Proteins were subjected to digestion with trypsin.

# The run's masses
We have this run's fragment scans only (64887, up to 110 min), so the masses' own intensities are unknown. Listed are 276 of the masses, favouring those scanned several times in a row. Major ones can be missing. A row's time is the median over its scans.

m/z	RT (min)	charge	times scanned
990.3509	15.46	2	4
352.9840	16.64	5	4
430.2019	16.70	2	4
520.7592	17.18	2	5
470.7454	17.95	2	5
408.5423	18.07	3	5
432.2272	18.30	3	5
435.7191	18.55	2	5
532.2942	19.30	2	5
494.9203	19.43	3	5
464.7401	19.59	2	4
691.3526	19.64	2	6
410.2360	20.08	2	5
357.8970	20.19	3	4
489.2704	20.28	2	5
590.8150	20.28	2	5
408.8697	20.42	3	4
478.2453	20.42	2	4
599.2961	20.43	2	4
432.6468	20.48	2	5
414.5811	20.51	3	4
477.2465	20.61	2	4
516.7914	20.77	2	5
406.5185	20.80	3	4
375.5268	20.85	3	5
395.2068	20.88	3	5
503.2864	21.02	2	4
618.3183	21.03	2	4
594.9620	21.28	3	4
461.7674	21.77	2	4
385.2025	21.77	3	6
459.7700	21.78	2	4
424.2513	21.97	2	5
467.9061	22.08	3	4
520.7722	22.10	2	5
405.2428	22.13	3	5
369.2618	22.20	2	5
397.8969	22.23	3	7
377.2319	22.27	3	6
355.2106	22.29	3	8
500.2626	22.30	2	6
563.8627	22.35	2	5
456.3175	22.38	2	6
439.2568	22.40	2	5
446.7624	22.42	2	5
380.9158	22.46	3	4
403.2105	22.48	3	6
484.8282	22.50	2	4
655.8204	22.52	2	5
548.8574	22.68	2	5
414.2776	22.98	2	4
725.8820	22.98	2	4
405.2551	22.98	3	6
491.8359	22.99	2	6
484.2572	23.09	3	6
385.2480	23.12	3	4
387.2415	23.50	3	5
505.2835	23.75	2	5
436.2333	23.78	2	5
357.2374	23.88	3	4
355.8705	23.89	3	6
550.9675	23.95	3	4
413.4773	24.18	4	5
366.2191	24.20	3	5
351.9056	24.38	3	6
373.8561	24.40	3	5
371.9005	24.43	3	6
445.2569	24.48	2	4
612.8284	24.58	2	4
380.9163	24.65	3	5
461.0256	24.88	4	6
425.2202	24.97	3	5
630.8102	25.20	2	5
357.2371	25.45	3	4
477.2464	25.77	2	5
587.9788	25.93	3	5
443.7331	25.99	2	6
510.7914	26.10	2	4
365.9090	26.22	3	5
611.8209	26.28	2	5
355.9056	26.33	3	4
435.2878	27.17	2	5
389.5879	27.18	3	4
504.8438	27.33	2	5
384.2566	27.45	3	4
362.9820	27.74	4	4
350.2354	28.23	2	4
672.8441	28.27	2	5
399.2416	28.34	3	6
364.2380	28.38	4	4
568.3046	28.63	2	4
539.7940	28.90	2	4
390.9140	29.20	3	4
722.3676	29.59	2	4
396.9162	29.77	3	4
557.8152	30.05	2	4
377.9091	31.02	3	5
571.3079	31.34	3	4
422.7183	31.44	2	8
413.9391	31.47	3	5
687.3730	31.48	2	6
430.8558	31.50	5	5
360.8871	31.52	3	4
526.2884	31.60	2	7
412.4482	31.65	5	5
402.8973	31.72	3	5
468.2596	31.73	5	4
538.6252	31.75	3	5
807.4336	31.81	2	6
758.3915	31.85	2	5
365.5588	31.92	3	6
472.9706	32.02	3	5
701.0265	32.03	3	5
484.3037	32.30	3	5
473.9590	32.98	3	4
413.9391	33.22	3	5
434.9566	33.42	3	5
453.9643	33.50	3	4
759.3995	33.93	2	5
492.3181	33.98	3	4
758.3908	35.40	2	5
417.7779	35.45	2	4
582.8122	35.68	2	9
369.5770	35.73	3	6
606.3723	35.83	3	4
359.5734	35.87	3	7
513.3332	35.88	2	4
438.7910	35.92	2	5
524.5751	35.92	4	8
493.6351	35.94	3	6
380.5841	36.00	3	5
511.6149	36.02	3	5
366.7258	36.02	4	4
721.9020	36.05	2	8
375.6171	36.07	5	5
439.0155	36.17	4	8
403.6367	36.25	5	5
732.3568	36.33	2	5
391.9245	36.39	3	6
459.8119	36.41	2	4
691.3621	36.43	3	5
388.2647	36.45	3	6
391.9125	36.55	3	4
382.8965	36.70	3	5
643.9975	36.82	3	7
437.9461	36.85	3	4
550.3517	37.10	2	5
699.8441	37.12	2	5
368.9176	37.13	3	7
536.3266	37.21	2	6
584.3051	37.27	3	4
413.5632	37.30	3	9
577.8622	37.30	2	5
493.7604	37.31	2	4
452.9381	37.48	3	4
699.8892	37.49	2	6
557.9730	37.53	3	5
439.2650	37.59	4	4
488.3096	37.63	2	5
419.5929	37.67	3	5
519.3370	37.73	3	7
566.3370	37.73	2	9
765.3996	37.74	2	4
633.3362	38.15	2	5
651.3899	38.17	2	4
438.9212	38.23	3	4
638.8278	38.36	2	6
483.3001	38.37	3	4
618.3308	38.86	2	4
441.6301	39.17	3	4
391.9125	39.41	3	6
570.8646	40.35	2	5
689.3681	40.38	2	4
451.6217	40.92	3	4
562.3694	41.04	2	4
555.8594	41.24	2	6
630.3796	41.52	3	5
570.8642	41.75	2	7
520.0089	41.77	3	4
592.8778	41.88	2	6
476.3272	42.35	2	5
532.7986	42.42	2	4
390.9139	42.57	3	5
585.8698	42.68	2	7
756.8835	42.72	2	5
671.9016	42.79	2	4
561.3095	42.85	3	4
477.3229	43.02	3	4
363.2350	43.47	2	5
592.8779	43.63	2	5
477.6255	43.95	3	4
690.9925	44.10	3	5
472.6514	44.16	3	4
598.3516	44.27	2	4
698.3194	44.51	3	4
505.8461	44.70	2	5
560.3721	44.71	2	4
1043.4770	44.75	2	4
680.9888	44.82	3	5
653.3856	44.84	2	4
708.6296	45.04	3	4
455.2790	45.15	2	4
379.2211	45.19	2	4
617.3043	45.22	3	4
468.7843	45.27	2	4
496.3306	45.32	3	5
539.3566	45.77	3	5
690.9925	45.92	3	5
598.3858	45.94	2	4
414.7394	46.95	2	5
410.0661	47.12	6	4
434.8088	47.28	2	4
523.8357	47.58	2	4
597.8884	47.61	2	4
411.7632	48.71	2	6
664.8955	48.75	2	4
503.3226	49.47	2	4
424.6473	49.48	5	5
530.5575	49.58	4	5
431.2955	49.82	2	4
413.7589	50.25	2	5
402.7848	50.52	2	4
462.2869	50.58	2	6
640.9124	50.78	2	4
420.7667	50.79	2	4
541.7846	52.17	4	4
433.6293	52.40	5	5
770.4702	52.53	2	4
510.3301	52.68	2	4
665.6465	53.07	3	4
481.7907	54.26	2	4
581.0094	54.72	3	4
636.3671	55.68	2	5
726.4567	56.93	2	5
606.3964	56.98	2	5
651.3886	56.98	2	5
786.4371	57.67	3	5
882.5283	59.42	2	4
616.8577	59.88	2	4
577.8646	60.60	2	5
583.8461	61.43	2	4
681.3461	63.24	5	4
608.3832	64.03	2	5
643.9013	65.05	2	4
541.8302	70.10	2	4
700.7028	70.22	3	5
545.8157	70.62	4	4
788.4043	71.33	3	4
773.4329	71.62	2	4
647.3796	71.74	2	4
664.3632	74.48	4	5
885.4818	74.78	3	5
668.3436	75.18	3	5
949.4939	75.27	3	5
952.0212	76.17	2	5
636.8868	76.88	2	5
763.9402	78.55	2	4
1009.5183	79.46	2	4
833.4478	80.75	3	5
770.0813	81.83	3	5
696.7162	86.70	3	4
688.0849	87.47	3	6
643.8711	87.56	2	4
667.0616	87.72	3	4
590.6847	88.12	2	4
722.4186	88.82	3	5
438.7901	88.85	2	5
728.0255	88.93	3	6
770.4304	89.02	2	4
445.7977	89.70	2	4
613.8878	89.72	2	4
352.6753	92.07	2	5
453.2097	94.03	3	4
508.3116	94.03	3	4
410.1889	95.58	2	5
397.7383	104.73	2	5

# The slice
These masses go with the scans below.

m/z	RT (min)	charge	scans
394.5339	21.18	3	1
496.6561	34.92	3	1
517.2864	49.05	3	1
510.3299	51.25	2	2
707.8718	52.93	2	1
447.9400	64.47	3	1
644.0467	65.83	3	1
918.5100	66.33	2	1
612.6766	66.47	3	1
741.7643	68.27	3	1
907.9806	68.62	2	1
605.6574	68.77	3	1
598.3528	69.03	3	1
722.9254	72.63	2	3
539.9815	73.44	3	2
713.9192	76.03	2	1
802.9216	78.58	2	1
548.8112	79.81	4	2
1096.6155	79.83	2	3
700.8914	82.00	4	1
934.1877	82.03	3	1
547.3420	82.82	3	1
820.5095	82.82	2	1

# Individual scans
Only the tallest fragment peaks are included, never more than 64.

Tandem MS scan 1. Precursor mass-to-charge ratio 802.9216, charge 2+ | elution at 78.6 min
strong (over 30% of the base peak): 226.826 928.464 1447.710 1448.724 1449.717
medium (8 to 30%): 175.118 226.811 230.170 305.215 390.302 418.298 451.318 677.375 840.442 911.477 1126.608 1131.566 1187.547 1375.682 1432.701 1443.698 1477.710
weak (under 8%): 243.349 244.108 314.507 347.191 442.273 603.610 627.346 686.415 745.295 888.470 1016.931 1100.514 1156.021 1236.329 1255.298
Top candidate: [+304.2071]-ISGDYAYGWLR
Posterior probability: 0.99
Annotated peaks:
ion	m/z
y1	175.12
cleaved tag	305.22
a1	390.30
b1	418.30
b4	677.38
b5	840.44
b6	911.48
y7	928.46
y9	1100.51
b8	1131.57
y10	1187.55

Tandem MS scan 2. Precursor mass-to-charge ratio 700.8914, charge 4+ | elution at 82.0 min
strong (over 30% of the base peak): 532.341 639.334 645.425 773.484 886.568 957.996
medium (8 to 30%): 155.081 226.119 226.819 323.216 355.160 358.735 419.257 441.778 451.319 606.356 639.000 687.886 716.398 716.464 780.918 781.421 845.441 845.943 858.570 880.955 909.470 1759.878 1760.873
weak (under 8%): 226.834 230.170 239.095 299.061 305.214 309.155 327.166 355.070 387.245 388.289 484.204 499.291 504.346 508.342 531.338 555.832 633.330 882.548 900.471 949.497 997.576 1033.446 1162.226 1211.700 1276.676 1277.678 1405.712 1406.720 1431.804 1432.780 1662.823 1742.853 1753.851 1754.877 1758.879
Top candidate: [+304.2071]-NIIAGLPGAEEGYTLDQFRK[+304.2071]
Posterior probability: 0.99
Annotated peaks:
ion	m/z
int. PG	155.08
int. PGA	226.12
cleaved tag	305.21
int. PGAE	355.16
b1	419.26
y4^2	441.78
y1	451.32
int. PGAEE	484.20
y5^2	499.29
a2	504.35
b2	532.34
y6^2	555.83
y7^2	606.36
y14^3	639.00
y14^3 isotope	639.33
b3	645.43
y8^2	687.89
y9^2	716.40
b4	716.46
b5	773.48
y10^2	780.92
y10^2 isotope	781.42
y11^2	845.44
y11^2 isotope	845.94
a6	858.57
y12^2	880.96
y4	882.55
b6	886.57
y13-H2O^2	900.47
y13^2	909.47
y14^2	958.00
y5	997.58
y7	1211.70

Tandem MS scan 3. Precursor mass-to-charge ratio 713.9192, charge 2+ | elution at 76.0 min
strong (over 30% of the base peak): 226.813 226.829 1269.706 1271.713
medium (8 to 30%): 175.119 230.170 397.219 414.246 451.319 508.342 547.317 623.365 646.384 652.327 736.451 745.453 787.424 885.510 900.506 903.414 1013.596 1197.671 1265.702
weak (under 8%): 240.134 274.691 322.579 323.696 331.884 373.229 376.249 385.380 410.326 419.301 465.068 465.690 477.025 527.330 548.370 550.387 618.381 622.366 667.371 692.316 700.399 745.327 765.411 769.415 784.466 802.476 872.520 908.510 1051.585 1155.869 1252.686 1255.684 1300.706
Top candidate: [+304.2071]-AD[-18.0106]GIGSLLPAAR
Posterior probability: 0.85
Could also be: anything else (0.15)
Annotated peaks:
ion	m/z
y1	175.12
b1	376.25
y4-NH3	397.22
y4	414.25
y5	527.33
b5	700.40
b6-H2O	769.42
y8	784.47
b6	787.42
a7	872.52
b7	900.51
b8	1013.60
y11	1051.59

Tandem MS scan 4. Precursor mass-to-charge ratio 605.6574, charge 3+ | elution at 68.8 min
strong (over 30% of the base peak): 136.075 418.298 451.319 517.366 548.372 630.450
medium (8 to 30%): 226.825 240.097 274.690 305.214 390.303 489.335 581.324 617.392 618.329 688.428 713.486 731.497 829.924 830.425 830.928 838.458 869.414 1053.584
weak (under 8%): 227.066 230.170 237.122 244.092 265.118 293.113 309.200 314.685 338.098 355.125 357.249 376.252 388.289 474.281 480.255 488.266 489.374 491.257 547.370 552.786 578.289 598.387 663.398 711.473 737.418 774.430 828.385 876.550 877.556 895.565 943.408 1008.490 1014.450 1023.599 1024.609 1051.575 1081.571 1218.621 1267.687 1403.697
Top candidate: [+304.2071]-ALQAIADSYSSTQR
Posterior probability: 0.90
Annotated peaks:
ion	m/z
imm. Y	136.08
cleaved tag	305.21
b1	376.25
b2	489.34
y4	491.26
y5	578.29
b3	617.39
b4	688.43
y7	828.39
y8	943.41
y9	1014.45

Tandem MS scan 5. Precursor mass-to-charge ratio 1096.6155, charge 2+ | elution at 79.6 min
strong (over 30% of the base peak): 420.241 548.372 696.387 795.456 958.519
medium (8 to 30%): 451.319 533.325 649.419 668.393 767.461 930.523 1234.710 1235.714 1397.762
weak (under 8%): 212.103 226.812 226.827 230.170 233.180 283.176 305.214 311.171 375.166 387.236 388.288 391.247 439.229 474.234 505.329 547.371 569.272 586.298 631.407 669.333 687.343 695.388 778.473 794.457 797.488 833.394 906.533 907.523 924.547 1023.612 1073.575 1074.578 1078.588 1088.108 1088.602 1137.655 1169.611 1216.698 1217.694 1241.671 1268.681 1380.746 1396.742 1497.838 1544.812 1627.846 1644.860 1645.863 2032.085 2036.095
Top candidate: [+304.2071]-DIYVYPNVQFTPK[+304.2071]
Posterior probability: 0.99
Annotated peaks:
ion	m/z
int. PN	212.10
cleaved tag	305.21
int. PNV	311.17
int. YPN	375.17
b1	420.24
int. PNVQ	439.23
y1	451.32
int. VYPN	474.23
a2	505.33
b2	533.33
y2	548.37
int. PNVQF	586.30
y3-H2O	631.41
y3	649.42
a3	668.39
int. PNVQFT	687.34
b3	696.39
a4	767.46
y4-H2O	778.47
b4	795.46
y5-H2O	906.53
y5-NH3	907.52
y5	924.55
a5	930.52
b5	958.52
y6	1023.61
prec-NH3^2	1088.11
prec-NH3^2 isotope	1088.60
y7	1137.66
b7	1169.61
y8-H2O	1216.70
y8	1234.71
y8 isotope	1235.71
b8	1268.68
y9-NH3	1380.75
b9	1396.74
y9	1397.76
b11	1644.86

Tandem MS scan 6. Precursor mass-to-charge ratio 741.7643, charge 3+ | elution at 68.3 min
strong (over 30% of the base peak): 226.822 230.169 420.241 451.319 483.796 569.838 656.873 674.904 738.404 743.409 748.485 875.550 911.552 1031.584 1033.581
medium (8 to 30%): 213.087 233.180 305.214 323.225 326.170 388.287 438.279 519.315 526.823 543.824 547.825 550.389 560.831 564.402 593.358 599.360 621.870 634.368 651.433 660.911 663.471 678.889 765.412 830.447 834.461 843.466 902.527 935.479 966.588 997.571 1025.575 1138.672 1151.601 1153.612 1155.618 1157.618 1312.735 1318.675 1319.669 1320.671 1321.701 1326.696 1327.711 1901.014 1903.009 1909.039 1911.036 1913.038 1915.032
Top candidate: [+304.2071]-DTLMK[+304.2071]DYPSLK[+304.2071]
Posterior probability: 0.99
Annotated peaks:
ion	m/z
cleaved tag	305.21
b1	420.24
y1	451.32
y2	564.40
b5^2	599.36
b3	634.37
y3	651.43
b6^2	656.87
b7^2	738.40
y4	748.49
b4	765.41
b9^2	830.45
y10^2	902.53
y5	911.55
b6	1312.74
Apparently also in the isolation window: [+304.2071]-K[+304.2071]NDATPLPDLVK[+304.2071]/3 at m/z 741.79, with y2 550.39, y3 663.47, y5 875.55, b3 966.59, b5 1138.67

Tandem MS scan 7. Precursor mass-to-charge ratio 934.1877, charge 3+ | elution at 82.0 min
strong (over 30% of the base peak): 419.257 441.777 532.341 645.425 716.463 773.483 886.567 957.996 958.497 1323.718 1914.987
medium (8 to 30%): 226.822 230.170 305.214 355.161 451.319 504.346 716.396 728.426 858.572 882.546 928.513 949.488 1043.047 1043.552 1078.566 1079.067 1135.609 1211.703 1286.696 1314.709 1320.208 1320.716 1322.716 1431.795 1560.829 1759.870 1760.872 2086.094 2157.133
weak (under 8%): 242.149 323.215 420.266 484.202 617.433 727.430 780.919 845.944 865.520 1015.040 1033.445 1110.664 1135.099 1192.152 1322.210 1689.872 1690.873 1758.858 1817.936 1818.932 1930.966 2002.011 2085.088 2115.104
The same neutral mass as scan 2, at another charge and at about the same time. Shared peaks include that scan's b6, y1, y4, y4^2, y7, y9^2, y10^2 and y14^2.
Top candidate: [+304.2071]-NIIAGLPGAEEGYTLDQFRK[+304.2071]
Posterior probability: 0.99
Annotated peaks:
ion	m/z
int. IAG	242.15
cleaved tag	305.21
int. PGAE	355.16
b1	419.26
y4^2	441.78
y1	451.32
int. PGAEE	484.20
a2	504.35
b2	532.34
a3	617.43
b3	645.43
y9^2	716.40
b4	716.46
b5	773.48
y10^2	780.92
a6	858.57
y4-NH3	865.52
y4	882.55
b6	886.57
prec-NH3^3	928.51
y14-NH3^2	949.49
y14^2	958.00
y14^2 isotope	958.50
y16^2	1043.05
y16^2 isotope	1043.55
y17^2	1078.57
y17^2 isotope	1079.07
y6	1110.66
y18^2	1135.10
y18^2 isotope	1135.61
y7	1211.70
y9	1431.80
y10	1560.83
y11	1689.87
y11 isotope	1690.87
y13	1817.94
y13 isotope	1818.93
y14	1914.99
y16	2085.09
y16 isotope	2086.09

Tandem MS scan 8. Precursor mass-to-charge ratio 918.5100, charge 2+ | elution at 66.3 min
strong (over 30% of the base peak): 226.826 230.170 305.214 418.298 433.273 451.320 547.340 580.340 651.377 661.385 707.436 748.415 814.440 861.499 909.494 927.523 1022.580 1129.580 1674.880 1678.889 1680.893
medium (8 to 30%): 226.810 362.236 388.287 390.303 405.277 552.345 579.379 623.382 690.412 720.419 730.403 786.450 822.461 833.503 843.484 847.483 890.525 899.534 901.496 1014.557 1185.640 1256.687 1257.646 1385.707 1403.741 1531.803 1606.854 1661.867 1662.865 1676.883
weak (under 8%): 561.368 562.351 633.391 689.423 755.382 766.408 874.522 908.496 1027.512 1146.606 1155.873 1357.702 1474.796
Top candidate: [+304.2071]-GAFAYISDQQK[+304.2071]
Posterior probability: 0.99
Annotated peaks:
ion	m/z
cleaved tag	305.21
b1	362.24
a2	405.28
b2	433.27
y1	451.32
a3	552.35
y2-H2O	561.37
y2-NH3	562.35
y2	579.38
b3	580.34
a4	623.38
b4	651.38
y3-H2O	689.42
y3-NH3	690.41
y3	707.44
a5	786.45
b5	814.44
y4	822.46
a6	899.53
y5	909.49
b6	927.52
b7	1014.56
y6	1022.58
b8	1129.58
y7	1185.64
y8	1256.69
b9	1257.65
a10	1357.70
b10	1385.71
y9	1403.74
y10	1474.80

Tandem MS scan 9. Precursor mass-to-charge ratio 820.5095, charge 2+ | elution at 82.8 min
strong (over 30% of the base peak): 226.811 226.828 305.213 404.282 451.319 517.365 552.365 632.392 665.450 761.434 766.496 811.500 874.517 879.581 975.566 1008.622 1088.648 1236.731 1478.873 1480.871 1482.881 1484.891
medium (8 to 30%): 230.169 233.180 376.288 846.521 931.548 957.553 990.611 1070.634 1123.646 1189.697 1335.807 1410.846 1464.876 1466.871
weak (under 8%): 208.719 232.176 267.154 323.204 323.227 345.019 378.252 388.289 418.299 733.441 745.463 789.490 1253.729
Top candidate: [+304.2071]-VLDELTLTK[+304.2071]
Posterior probability: 0.99
Annotated peaks:
ion	m/z
cleaved tag	305.21
a1	376.29
b1	404.28
y1	451.32
b2	517.37
y2	552.37
b3	632.39
y3	665.45
a4	733.44
b4	761.43
y4	766.50
prec-H2O^2	811.50
a5	846.52
b5	874.52
y5	879.58
b6-H2O	957.55
b6	975.57
y6-H2O	990.61
y6	1008.62
b7-H2O	1070.63
b7	1088.65
y7	1123.65
b8	1189.70
y8	1236.73

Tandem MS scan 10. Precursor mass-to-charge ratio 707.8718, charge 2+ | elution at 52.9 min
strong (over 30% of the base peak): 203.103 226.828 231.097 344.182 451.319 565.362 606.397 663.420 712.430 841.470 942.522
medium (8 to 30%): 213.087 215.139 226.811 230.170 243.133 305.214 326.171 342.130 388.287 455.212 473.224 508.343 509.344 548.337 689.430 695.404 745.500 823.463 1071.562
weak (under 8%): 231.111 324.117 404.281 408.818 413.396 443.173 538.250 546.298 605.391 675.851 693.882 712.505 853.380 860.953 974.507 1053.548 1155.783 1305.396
Top candidate: TELETEFNK[+304.2071]
Posterior probability: 0.99
Annotated peaks:
ion	m/z
a2	203.10
b2-H2O	213.09
int. EL-CO	215.14
b2	231.10
int. EL	243.13
cleaved tag	305.21
b3-H2O	326.17
b3	344.18
y1	451.32
b4-H2O	455.21
b4	473.22
y2-NH3	548.34
y2	565.36
y3-NH3	695.40
y3	712.43
y4-H2O	823.46
y4	841.47
y5	942.52
y6-H2O	1053.55
y6	1071.56

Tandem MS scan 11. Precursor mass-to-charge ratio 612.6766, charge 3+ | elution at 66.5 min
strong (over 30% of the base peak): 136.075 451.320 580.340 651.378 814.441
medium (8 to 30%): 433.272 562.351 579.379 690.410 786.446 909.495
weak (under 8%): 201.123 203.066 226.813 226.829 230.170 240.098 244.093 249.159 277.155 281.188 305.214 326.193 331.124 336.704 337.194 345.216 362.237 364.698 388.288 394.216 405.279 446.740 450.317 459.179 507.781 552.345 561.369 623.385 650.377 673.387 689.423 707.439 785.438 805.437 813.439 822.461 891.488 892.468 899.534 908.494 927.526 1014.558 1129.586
Same neutral mass as scan 8, in a different charge state and at about the same time. Recurring here: that scan's b6, b7, b8, y1, y2, y3, y4 and y5.
Top candidate: [+304.2071]-GAFAYISDQQK[+304.2071]
Posterior probability: 0.99
Annotated peaks:
ion	m/z
imm. Y	136.08
int. IS	201.12
int. SD	203.07
int. DQ	244.09
int. YI-CO	249.16
int. YI	277.16
cleaved tag	305.21
int. SDQ	331.12
b1	362.24
a2	405.28
b2	433.27
y5-NH3^2	446.74
y1	451.32
a3	552.35
y2-H2O	561.37
y2-NH3	562.35
y2	579.38
b3	580.34
a4	623.39
b4	651.38
y3-H2O	689.42
y3-NH3	690.41
y3	707.44
a5	786.45
y4-NH3	805.44
b5	814.44
y4	822.46
y5-H2O	891.49
y5-NH3	892.47
a6	899.53
y5	909.50
b6	927.53
b7	1014.56
b8	1129.59

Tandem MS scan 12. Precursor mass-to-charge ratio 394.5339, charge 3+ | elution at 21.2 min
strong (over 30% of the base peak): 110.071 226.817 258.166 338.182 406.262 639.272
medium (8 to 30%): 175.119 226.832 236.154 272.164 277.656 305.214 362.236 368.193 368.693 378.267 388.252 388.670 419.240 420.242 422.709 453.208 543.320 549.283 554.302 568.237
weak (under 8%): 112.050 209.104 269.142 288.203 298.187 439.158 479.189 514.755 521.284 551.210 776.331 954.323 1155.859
Top candidate: [+304.2071]-THAN[+0.9840]DYR
Posterior probability: 0.99
Annotated peaks:
ion	m/z
imm. H	110.07
y1	175.12
int. HA	209.10
b2^2	272.16
cleaved tag	305.21
y2	338.18
a1	378.27
y6^2	388.67
b1	406.26
b5^2	422.71
int. HAN[+0.9840]D	439.16
y3	453.21
b2	543.32
y4-NH3	551.21
y4	568.24
y5	639.27
y6	776.33

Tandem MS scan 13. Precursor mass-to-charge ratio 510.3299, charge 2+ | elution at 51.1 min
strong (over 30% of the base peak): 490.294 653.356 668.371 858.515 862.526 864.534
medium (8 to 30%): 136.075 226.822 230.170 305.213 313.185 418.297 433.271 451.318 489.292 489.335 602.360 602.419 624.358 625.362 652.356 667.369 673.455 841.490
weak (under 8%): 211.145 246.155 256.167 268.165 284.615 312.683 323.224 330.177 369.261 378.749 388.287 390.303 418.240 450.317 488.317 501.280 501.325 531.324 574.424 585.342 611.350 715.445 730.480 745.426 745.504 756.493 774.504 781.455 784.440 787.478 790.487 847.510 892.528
Top candidate: [+304.2071]-IAIATAR
Posterior probability: 0.95
Annotated peaks:
ion	m/z
y2	246.16
cleaved tag	305.21
y3-NH3	330.18
a1	390.30
y4	418.24
b1	418.30
b2	489.34
prec-H2O^2	501.33
y5	531.32
a3	574.42
y6	602.36
b3	602.42
b4	673.46
b5-H2O	756.49
b5	774.50

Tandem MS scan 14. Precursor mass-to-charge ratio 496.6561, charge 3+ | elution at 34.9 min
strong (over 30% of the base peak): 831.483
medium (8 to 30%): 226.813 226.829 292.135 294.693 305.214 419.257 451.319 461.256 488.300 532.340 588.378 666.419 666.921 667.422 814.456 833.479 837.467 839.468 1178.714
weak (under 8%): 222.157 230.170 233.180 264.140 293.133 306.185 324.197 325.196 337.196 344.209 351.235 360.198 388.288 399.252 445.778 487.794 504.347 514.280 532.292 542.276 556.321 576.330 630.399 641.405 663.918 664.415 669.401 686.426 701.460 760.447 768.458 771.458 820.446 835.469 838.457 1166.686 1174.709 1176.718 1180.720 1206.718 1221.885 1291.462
Top candidate: [+304.2071]-LQLQLHK[+304.2071]
Posterior probability: 0.70
Could also be: anything else (0.30)
Annotated peaks:
ion	m/z
y2^2	294.69
cleaved tag	305.21
y3^2	351.24
y1	451.32
y2	588.38
y3	701.46

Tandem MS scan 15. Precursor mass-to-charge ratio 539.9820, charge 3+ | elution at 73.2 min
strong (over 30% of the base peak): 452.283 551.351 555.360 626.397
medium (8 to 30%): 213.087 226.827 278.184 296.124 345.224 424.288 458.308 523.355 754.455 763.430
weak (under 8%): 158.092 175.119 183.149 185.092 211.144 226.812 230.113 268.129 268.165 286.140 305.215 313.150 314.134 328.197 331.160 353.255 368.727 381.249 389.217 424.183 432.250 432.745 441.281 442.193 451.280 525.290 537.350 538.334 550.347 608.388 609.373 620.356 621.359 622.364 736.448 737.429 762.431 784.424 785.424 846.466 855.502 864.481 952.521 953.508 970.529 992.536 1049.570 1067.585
Top candidate: [+304.2071]-FVPDTQAPLGIR
Posterior probability: 0.99
Annotated peaks:
ion	m/z
y1-NH3	158.09
y1	175.12
int. PL-CO	183.15
int. PD-CO	185.09
int. PL	211.14
int. PD	213.09
int. TQ	230.11
int. PLG	268.17
y5^2	278.18
int. PDT-H2O	296.12
cleaved tag	305.22
int. PDT	314.13
y3-NH3	328.20
y3	345.22
int. PLGI	381.25
a1	424.29
y4-NH3	441.28
int. PDTQ	442.19
b1	452.28
y4	458.31
a2	523.36
y10-H2O^2	525.29
y5-NH3	538.33
b2	551.35
y5	555.36
y6-NH3	609.37
y6	626.40
y7-NH3	737.43
y7	754.46
b4	763.43
b5-H2O	846.47
y8	855.50
b5	864.48
y9-H2O	952.52
y9-NH3	953.51
y9	970.53
b6	992.54
y10-H2O	1049.57
y10	1067.59

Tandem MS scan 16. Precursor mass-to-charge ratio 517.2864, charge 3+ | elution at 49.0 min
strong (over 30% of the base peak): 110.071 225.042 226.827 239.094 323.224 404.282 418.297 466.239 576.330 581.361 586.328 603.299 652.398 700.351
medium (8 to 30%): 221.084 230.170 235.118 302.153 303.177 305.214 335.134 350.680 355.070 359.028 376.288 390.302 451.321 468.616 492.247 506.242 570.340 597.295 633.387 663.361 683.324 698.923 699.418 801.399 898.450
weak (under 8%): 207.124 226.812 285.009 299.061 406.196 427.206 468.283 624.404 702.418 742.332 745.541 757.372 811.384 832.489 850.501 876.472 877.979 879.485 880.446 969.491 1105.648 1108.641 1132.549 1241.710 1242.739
Top candidate: [+304.2071]-IYAPTPHYGAR
Posterior probability: 0.99
Annotated peaks:
ion	m/z
imm. H	110.07
int. PH-CO	207.12
int. PH	235.12
y5^2	302.15
y3	303.18
cleaved tag	305.21
y6^2	350.68
a1	390.30
b1	418.30
y4	466.24
b2	581.36
y5	603.30
a3	624.40
b3	652.40
y6-NH3	683.32
y6	700.35
y7	801.40
b5-H2O	832.49
b5	850.50
y8-H2O	880.45
y8	898.45
y9	969.49
y10	1132.55

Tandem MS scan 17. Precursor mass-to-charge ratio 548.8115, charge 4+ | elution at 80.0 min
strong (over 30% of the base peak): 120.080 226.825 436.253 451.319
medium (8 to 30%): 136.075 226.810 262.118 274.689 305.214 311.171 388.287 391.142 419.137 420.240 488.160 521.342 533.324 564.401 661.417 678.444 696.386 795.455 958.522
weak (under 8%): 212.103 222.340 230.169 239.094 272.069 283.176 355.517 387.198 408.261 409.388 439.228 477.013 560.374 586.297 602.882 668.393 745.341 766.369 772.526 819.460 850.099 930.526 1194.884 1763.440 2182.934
The same neutral mass as scan 5, at another charge and at about the same time. The peaks in common include scan 5's b1, b2, b3, b4, b5 and y1.
Top candidate: [+304.2071]-DIYVYPNVQFTPK[+304.2071]
Posterior probability: 0.99
Annotated peaks:
ion	m/z
imm. F	120.08
imm. Y	136.08
y2^2	274.69
cleaved tag	305.21
int. PNV	311.17
b1	420.24
int. PNVQ	439.23
y1	451.32
b2	533.32
int. PNVQF	586.30
a3	668.39
b3	696.39
b4	795.46
a5	930.53
b5	958.52

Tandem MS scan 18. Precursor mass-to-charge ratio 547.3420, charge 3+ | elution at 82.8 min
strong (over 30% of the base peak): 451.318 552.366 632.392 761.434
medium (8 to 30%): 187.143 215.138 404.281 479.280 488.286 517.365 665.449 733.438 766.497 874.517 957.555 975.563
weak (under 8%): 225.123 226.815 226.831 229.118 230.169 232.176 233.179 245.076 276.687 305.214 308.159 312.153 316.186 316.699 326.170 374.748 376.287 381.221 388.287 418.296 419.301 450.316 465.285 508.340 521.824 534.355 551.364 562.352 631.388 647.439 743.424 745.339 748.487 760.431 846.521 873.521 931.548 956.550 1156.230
Same neutral mass as scan 9, at another charge and at about the same time. Recurring here: scan 9's b3, b4, b5, b6, y1, y2, y3 and y4.
Top candidate: [+304.2071]-VLDELTLTK[+304.2071]
Posterior probability: 0.99
Annotated peaks:
ion	m/z
int. LT-CO	187.14
int. LT	215.14
int. LD	229.12
int. DE	245.08
y2^2	276.69
cleaved tag	305.21
int. TLT	316.19
y4-H2O^2	374.75
a1	376.29
b1	404.28
y1	451.32
b2	517.37
y2-H2O	534.36
y2	552.37
b3	632.39
y3-H2O	647.44
y3	665.45
a4	733.44
b4-H2O	743.42
y4-H2O	748.49
b4	761.43
y4	766.50
a5	846.52
b5	874.52
b6-H2O	957.56
b6	975.56

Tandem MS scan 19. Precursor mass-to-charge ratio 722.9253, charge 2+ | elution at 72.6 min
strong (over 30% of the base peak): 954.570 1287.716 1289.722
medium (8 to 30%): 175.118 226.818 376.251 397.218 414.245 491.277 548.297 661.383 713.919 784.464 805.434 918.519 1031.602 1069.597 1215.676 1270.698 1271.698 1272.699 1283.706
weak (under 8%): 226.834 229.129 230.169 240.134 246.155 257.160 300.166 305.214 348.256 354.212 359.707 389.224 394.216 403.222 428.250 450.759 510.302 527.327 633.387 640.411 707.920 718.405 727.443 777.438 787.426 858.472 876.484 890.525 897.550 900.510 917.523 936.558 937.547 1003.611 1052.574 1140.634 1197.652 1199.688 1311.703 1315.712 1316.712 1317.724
Compared with scan 3, this peptide measures about 18.01 Da heavier. Recurring here: that scan's b1, y1, y4, y5 and y8. Shifted by that mass: that scan's b5 to 718.41, b6 to 805.43, b7 to 918.52, b8 to 1031.60, y11 to 1069.60.
Top candidate: [+304.2071]-ADGIGSLLPAAR
Posterior probability: 0.99
Annotated peaks:
ion	m/z
y1	175.12
y2-NH3	229.13
int. PAA	240.13
y2	246.16
y3-NH3	300.17
cleaved tag	305.21
a1	348.26
b1	376.25
y4-NH3	397.22
y4	414.25
b2	491.28
y5-NH3	510.30
y5	527.33
b3	548.30
a4	633.39
y6	640.41
b4	661.38
prec-H2O^2	713.92
b5	718.41
y7	727.44
a6	777.44
y8	784.46
b6-H2O	787.43
b6	805.43
a7	890.53
y9	897.55
b7-H2O	900.51
b7	918.52
y10-H2O	936.56
y10-NH3	937.55
y10	954.57
a8	1003.61
b8	1031.60
y11-NH3	1052.57
y11	1069.60
b10	1199.69

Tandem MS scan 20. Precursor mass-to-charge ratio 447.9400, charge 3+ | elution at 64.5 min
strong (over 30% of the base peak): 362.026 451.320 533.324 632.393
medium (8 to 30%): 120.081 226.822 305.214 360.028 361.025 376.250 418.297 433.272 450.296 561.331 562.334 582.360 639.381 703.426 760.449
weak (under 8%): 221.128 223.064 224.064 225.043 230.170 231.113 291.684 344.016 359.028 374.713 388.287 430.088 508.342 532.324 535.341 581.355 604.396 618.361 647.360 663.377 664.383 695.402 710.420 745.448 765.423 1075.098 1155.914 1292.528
Top candidate: [+304.2071]-LDVAGMK[+304.2071]
Posterior probability: 0.99
Annotated peaks:
ion	m/z
y2^2	291.68
cleaved tag	305.21
b1	418.30
y1	451.32
b2	533.32
y2	582.36
a3	604.40
b3	632.39
y3	639.38
b4	703.43
y4	710.42
b5	760.45

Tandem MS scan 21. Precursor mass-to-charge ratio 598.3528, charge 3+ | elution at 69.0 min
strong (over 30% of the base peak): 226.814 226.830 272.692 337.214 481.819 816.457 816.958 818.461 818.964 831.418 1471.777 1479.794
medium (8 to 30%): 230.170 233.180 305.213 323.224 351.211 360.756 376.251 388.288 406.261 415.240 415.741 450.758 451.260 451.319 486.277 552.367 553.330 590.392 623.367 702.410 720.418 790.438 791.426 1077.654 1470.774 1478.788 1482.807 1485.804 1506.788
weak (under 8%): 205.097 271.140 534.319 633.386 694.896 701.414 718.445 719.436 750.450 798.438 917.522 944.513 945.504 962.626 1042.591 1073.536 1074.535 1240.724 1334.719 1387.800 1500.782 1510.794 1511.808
Top candidate: [+304.2071]-TFYDLELK[+304.2071]R
Posterior probability: 0.90
Annotated peaks:
ion	m/z
cleaved tag	305.21
y3^2	360.76
b1	406.26
y5^2	481.82
b2	553.33
y2-NH3	590.39
b4	831.42
b5	944.51
y5	962.63
b6	1073.54
y6	1077.65
y7	1240.72
y8	1387.80
Apparently also in the isolation window: [+304.2071]-TQVSMFDMTK[+304.2071]/3 at m/z 599.32, with y1 451.32, b2 534.32, y2 552.37, b3 633.39, b4 720.42, y4 798.44, y5 945.50

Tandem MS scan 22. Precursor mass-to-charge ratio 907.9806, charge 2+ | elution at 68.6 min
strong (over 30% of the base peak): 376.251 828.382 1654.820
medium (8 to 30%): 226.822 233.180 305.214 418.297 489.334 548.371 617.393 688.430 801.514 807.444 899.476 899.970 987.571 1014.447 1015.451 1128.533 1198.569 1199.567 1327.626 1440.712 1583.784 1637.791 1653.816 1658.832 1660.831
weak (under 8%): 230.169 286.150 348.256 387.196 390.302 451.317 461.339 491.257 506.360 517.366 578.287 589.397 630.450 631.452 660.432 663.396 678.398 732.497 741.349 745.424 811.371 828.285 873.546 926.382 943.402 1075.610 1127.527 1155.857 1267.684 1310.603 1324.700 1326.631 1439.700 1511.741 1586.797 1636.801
The same neutral mass as scan 4, in a different charge state and at about the same time. Shared peaks include that scan's b2, b3, b4, y4, y5, y7, y8 and y9.
Top candidate: [+304.2071]-ALQAIADSYSSTQR
Posterior probability: 0.99
Annotated peaks:
ion	m/z
y2-NH3	286.15
cleaved tag	305.21
a1	348.26
b1	376.25
y3-NH3	387.20
a2	461.34
b2	489.33
y4	491.26
y5	578.29
a3	589.40
b3	617.39
a4	660.43
b4	688.43
y6	741.35
b5	801.51
y7	828.38
prec-NH3^2	899.48
prec-NH3^2 isotope	899.97
y8-NH3	926.38
y8	943.40
b7	987.57
y9	1014.45
y9 isotope	1015.45
y10	1127.53
y11	1198.57
b10	1324.70
y12	1326.63
y12 isotope	1327.63
y13	1439.70

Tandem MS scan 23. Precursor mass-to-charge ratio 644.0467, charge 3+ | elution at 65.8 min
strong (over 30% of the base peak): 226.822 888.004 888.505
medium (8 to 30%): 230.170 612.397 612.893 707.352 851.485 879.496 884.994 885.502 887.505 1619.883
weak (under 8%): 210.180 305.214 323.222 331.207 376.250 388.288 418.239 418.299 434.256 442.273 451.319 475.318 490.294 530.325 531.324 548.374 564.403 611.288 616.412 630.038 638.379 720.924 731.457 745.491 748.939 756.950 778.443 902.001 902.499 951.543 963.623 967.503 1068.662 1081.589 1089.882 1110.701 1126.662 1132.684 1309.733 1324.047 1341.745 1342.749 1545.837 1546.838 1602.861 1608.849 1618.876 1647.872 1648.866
Top candidate: [+304.2071]-EGTDLFLK[+304.2071]SGVR
Posterior probability: 0.90
Annotated peaks:
ion	m/z
cleaved tag	305.21
y3	331.21
y4	418.24
b1	434.26
y8^2	612.40
y8^2 isotope	612.89
b4	707.35
y11^2	748.94
b8^2	756.95
y6	963.62
b6	967.50
y7	1110.70

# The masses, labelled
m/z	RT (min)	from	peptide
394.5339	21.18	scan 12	[+304.2071]-THAN[+0.9840]DYR
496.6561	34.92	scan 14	[+304.2071]-LQLQLHK[+304.2071] (uncertain)
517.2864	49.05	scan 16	[+304.2071]-IYAPTPHYGAR
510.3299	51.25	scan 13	[+304.2071]-IAIATAR
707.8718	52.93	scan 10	TELETEFNK[+304.2071]
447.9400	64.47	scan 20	[+304.2071]-LDVAGMK[+304.2071]
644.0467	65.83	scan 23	[+304.2071]-EGTDLFLK[+304.2071]SGVR
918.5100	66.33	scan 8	[+304.2071]-GAFAYISDQQK[+304.2071]
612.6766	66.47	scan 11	[+304.2071]-GAFAYISDQQK[+304.2071]
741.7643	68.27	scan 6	[+304.2071]-DTLMK[+304.2071]DYPSLK[+304.2071]
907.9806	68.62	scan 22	[+304.2071]-ALQAIADSYSSTQR
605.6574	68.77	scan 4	[+304.2071]-ALQAIADSYSSTQR
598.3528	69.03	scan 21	[+304.2071]-TFYDLELK[+304.2071]R
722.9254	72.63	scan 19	[+304.2071]-ADGIGSLLPAAR
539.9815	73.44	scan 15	[+304.2071]-FVPDTQAPLGIR
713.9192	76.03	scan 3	[+304.2071]-AD[-18.0106]GIGSLLPAAR
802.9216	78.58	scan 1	[+304.2071]-ISGDYAYGWLR
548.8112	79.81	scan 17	[+304.2071]-DIYVYPNVQFTPK[+304.2071]
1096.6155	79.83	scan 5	[+304.2071]-DIYVYPNVQFTPK[+304.2071]
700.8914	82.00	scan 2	[+304.2071]-NIIAGLPGAEEGYTLDQFRK[+304.2071]
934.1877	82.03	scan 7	[+304.2071]-NIIAGLPGAEEGYTLDQFRK[+304.2071]
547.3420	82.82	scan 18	[+304.2071]-VLDELTLTK[+304.2071]
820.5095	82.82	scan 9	[+304.2071]-VLDELTLTK[+304.2071]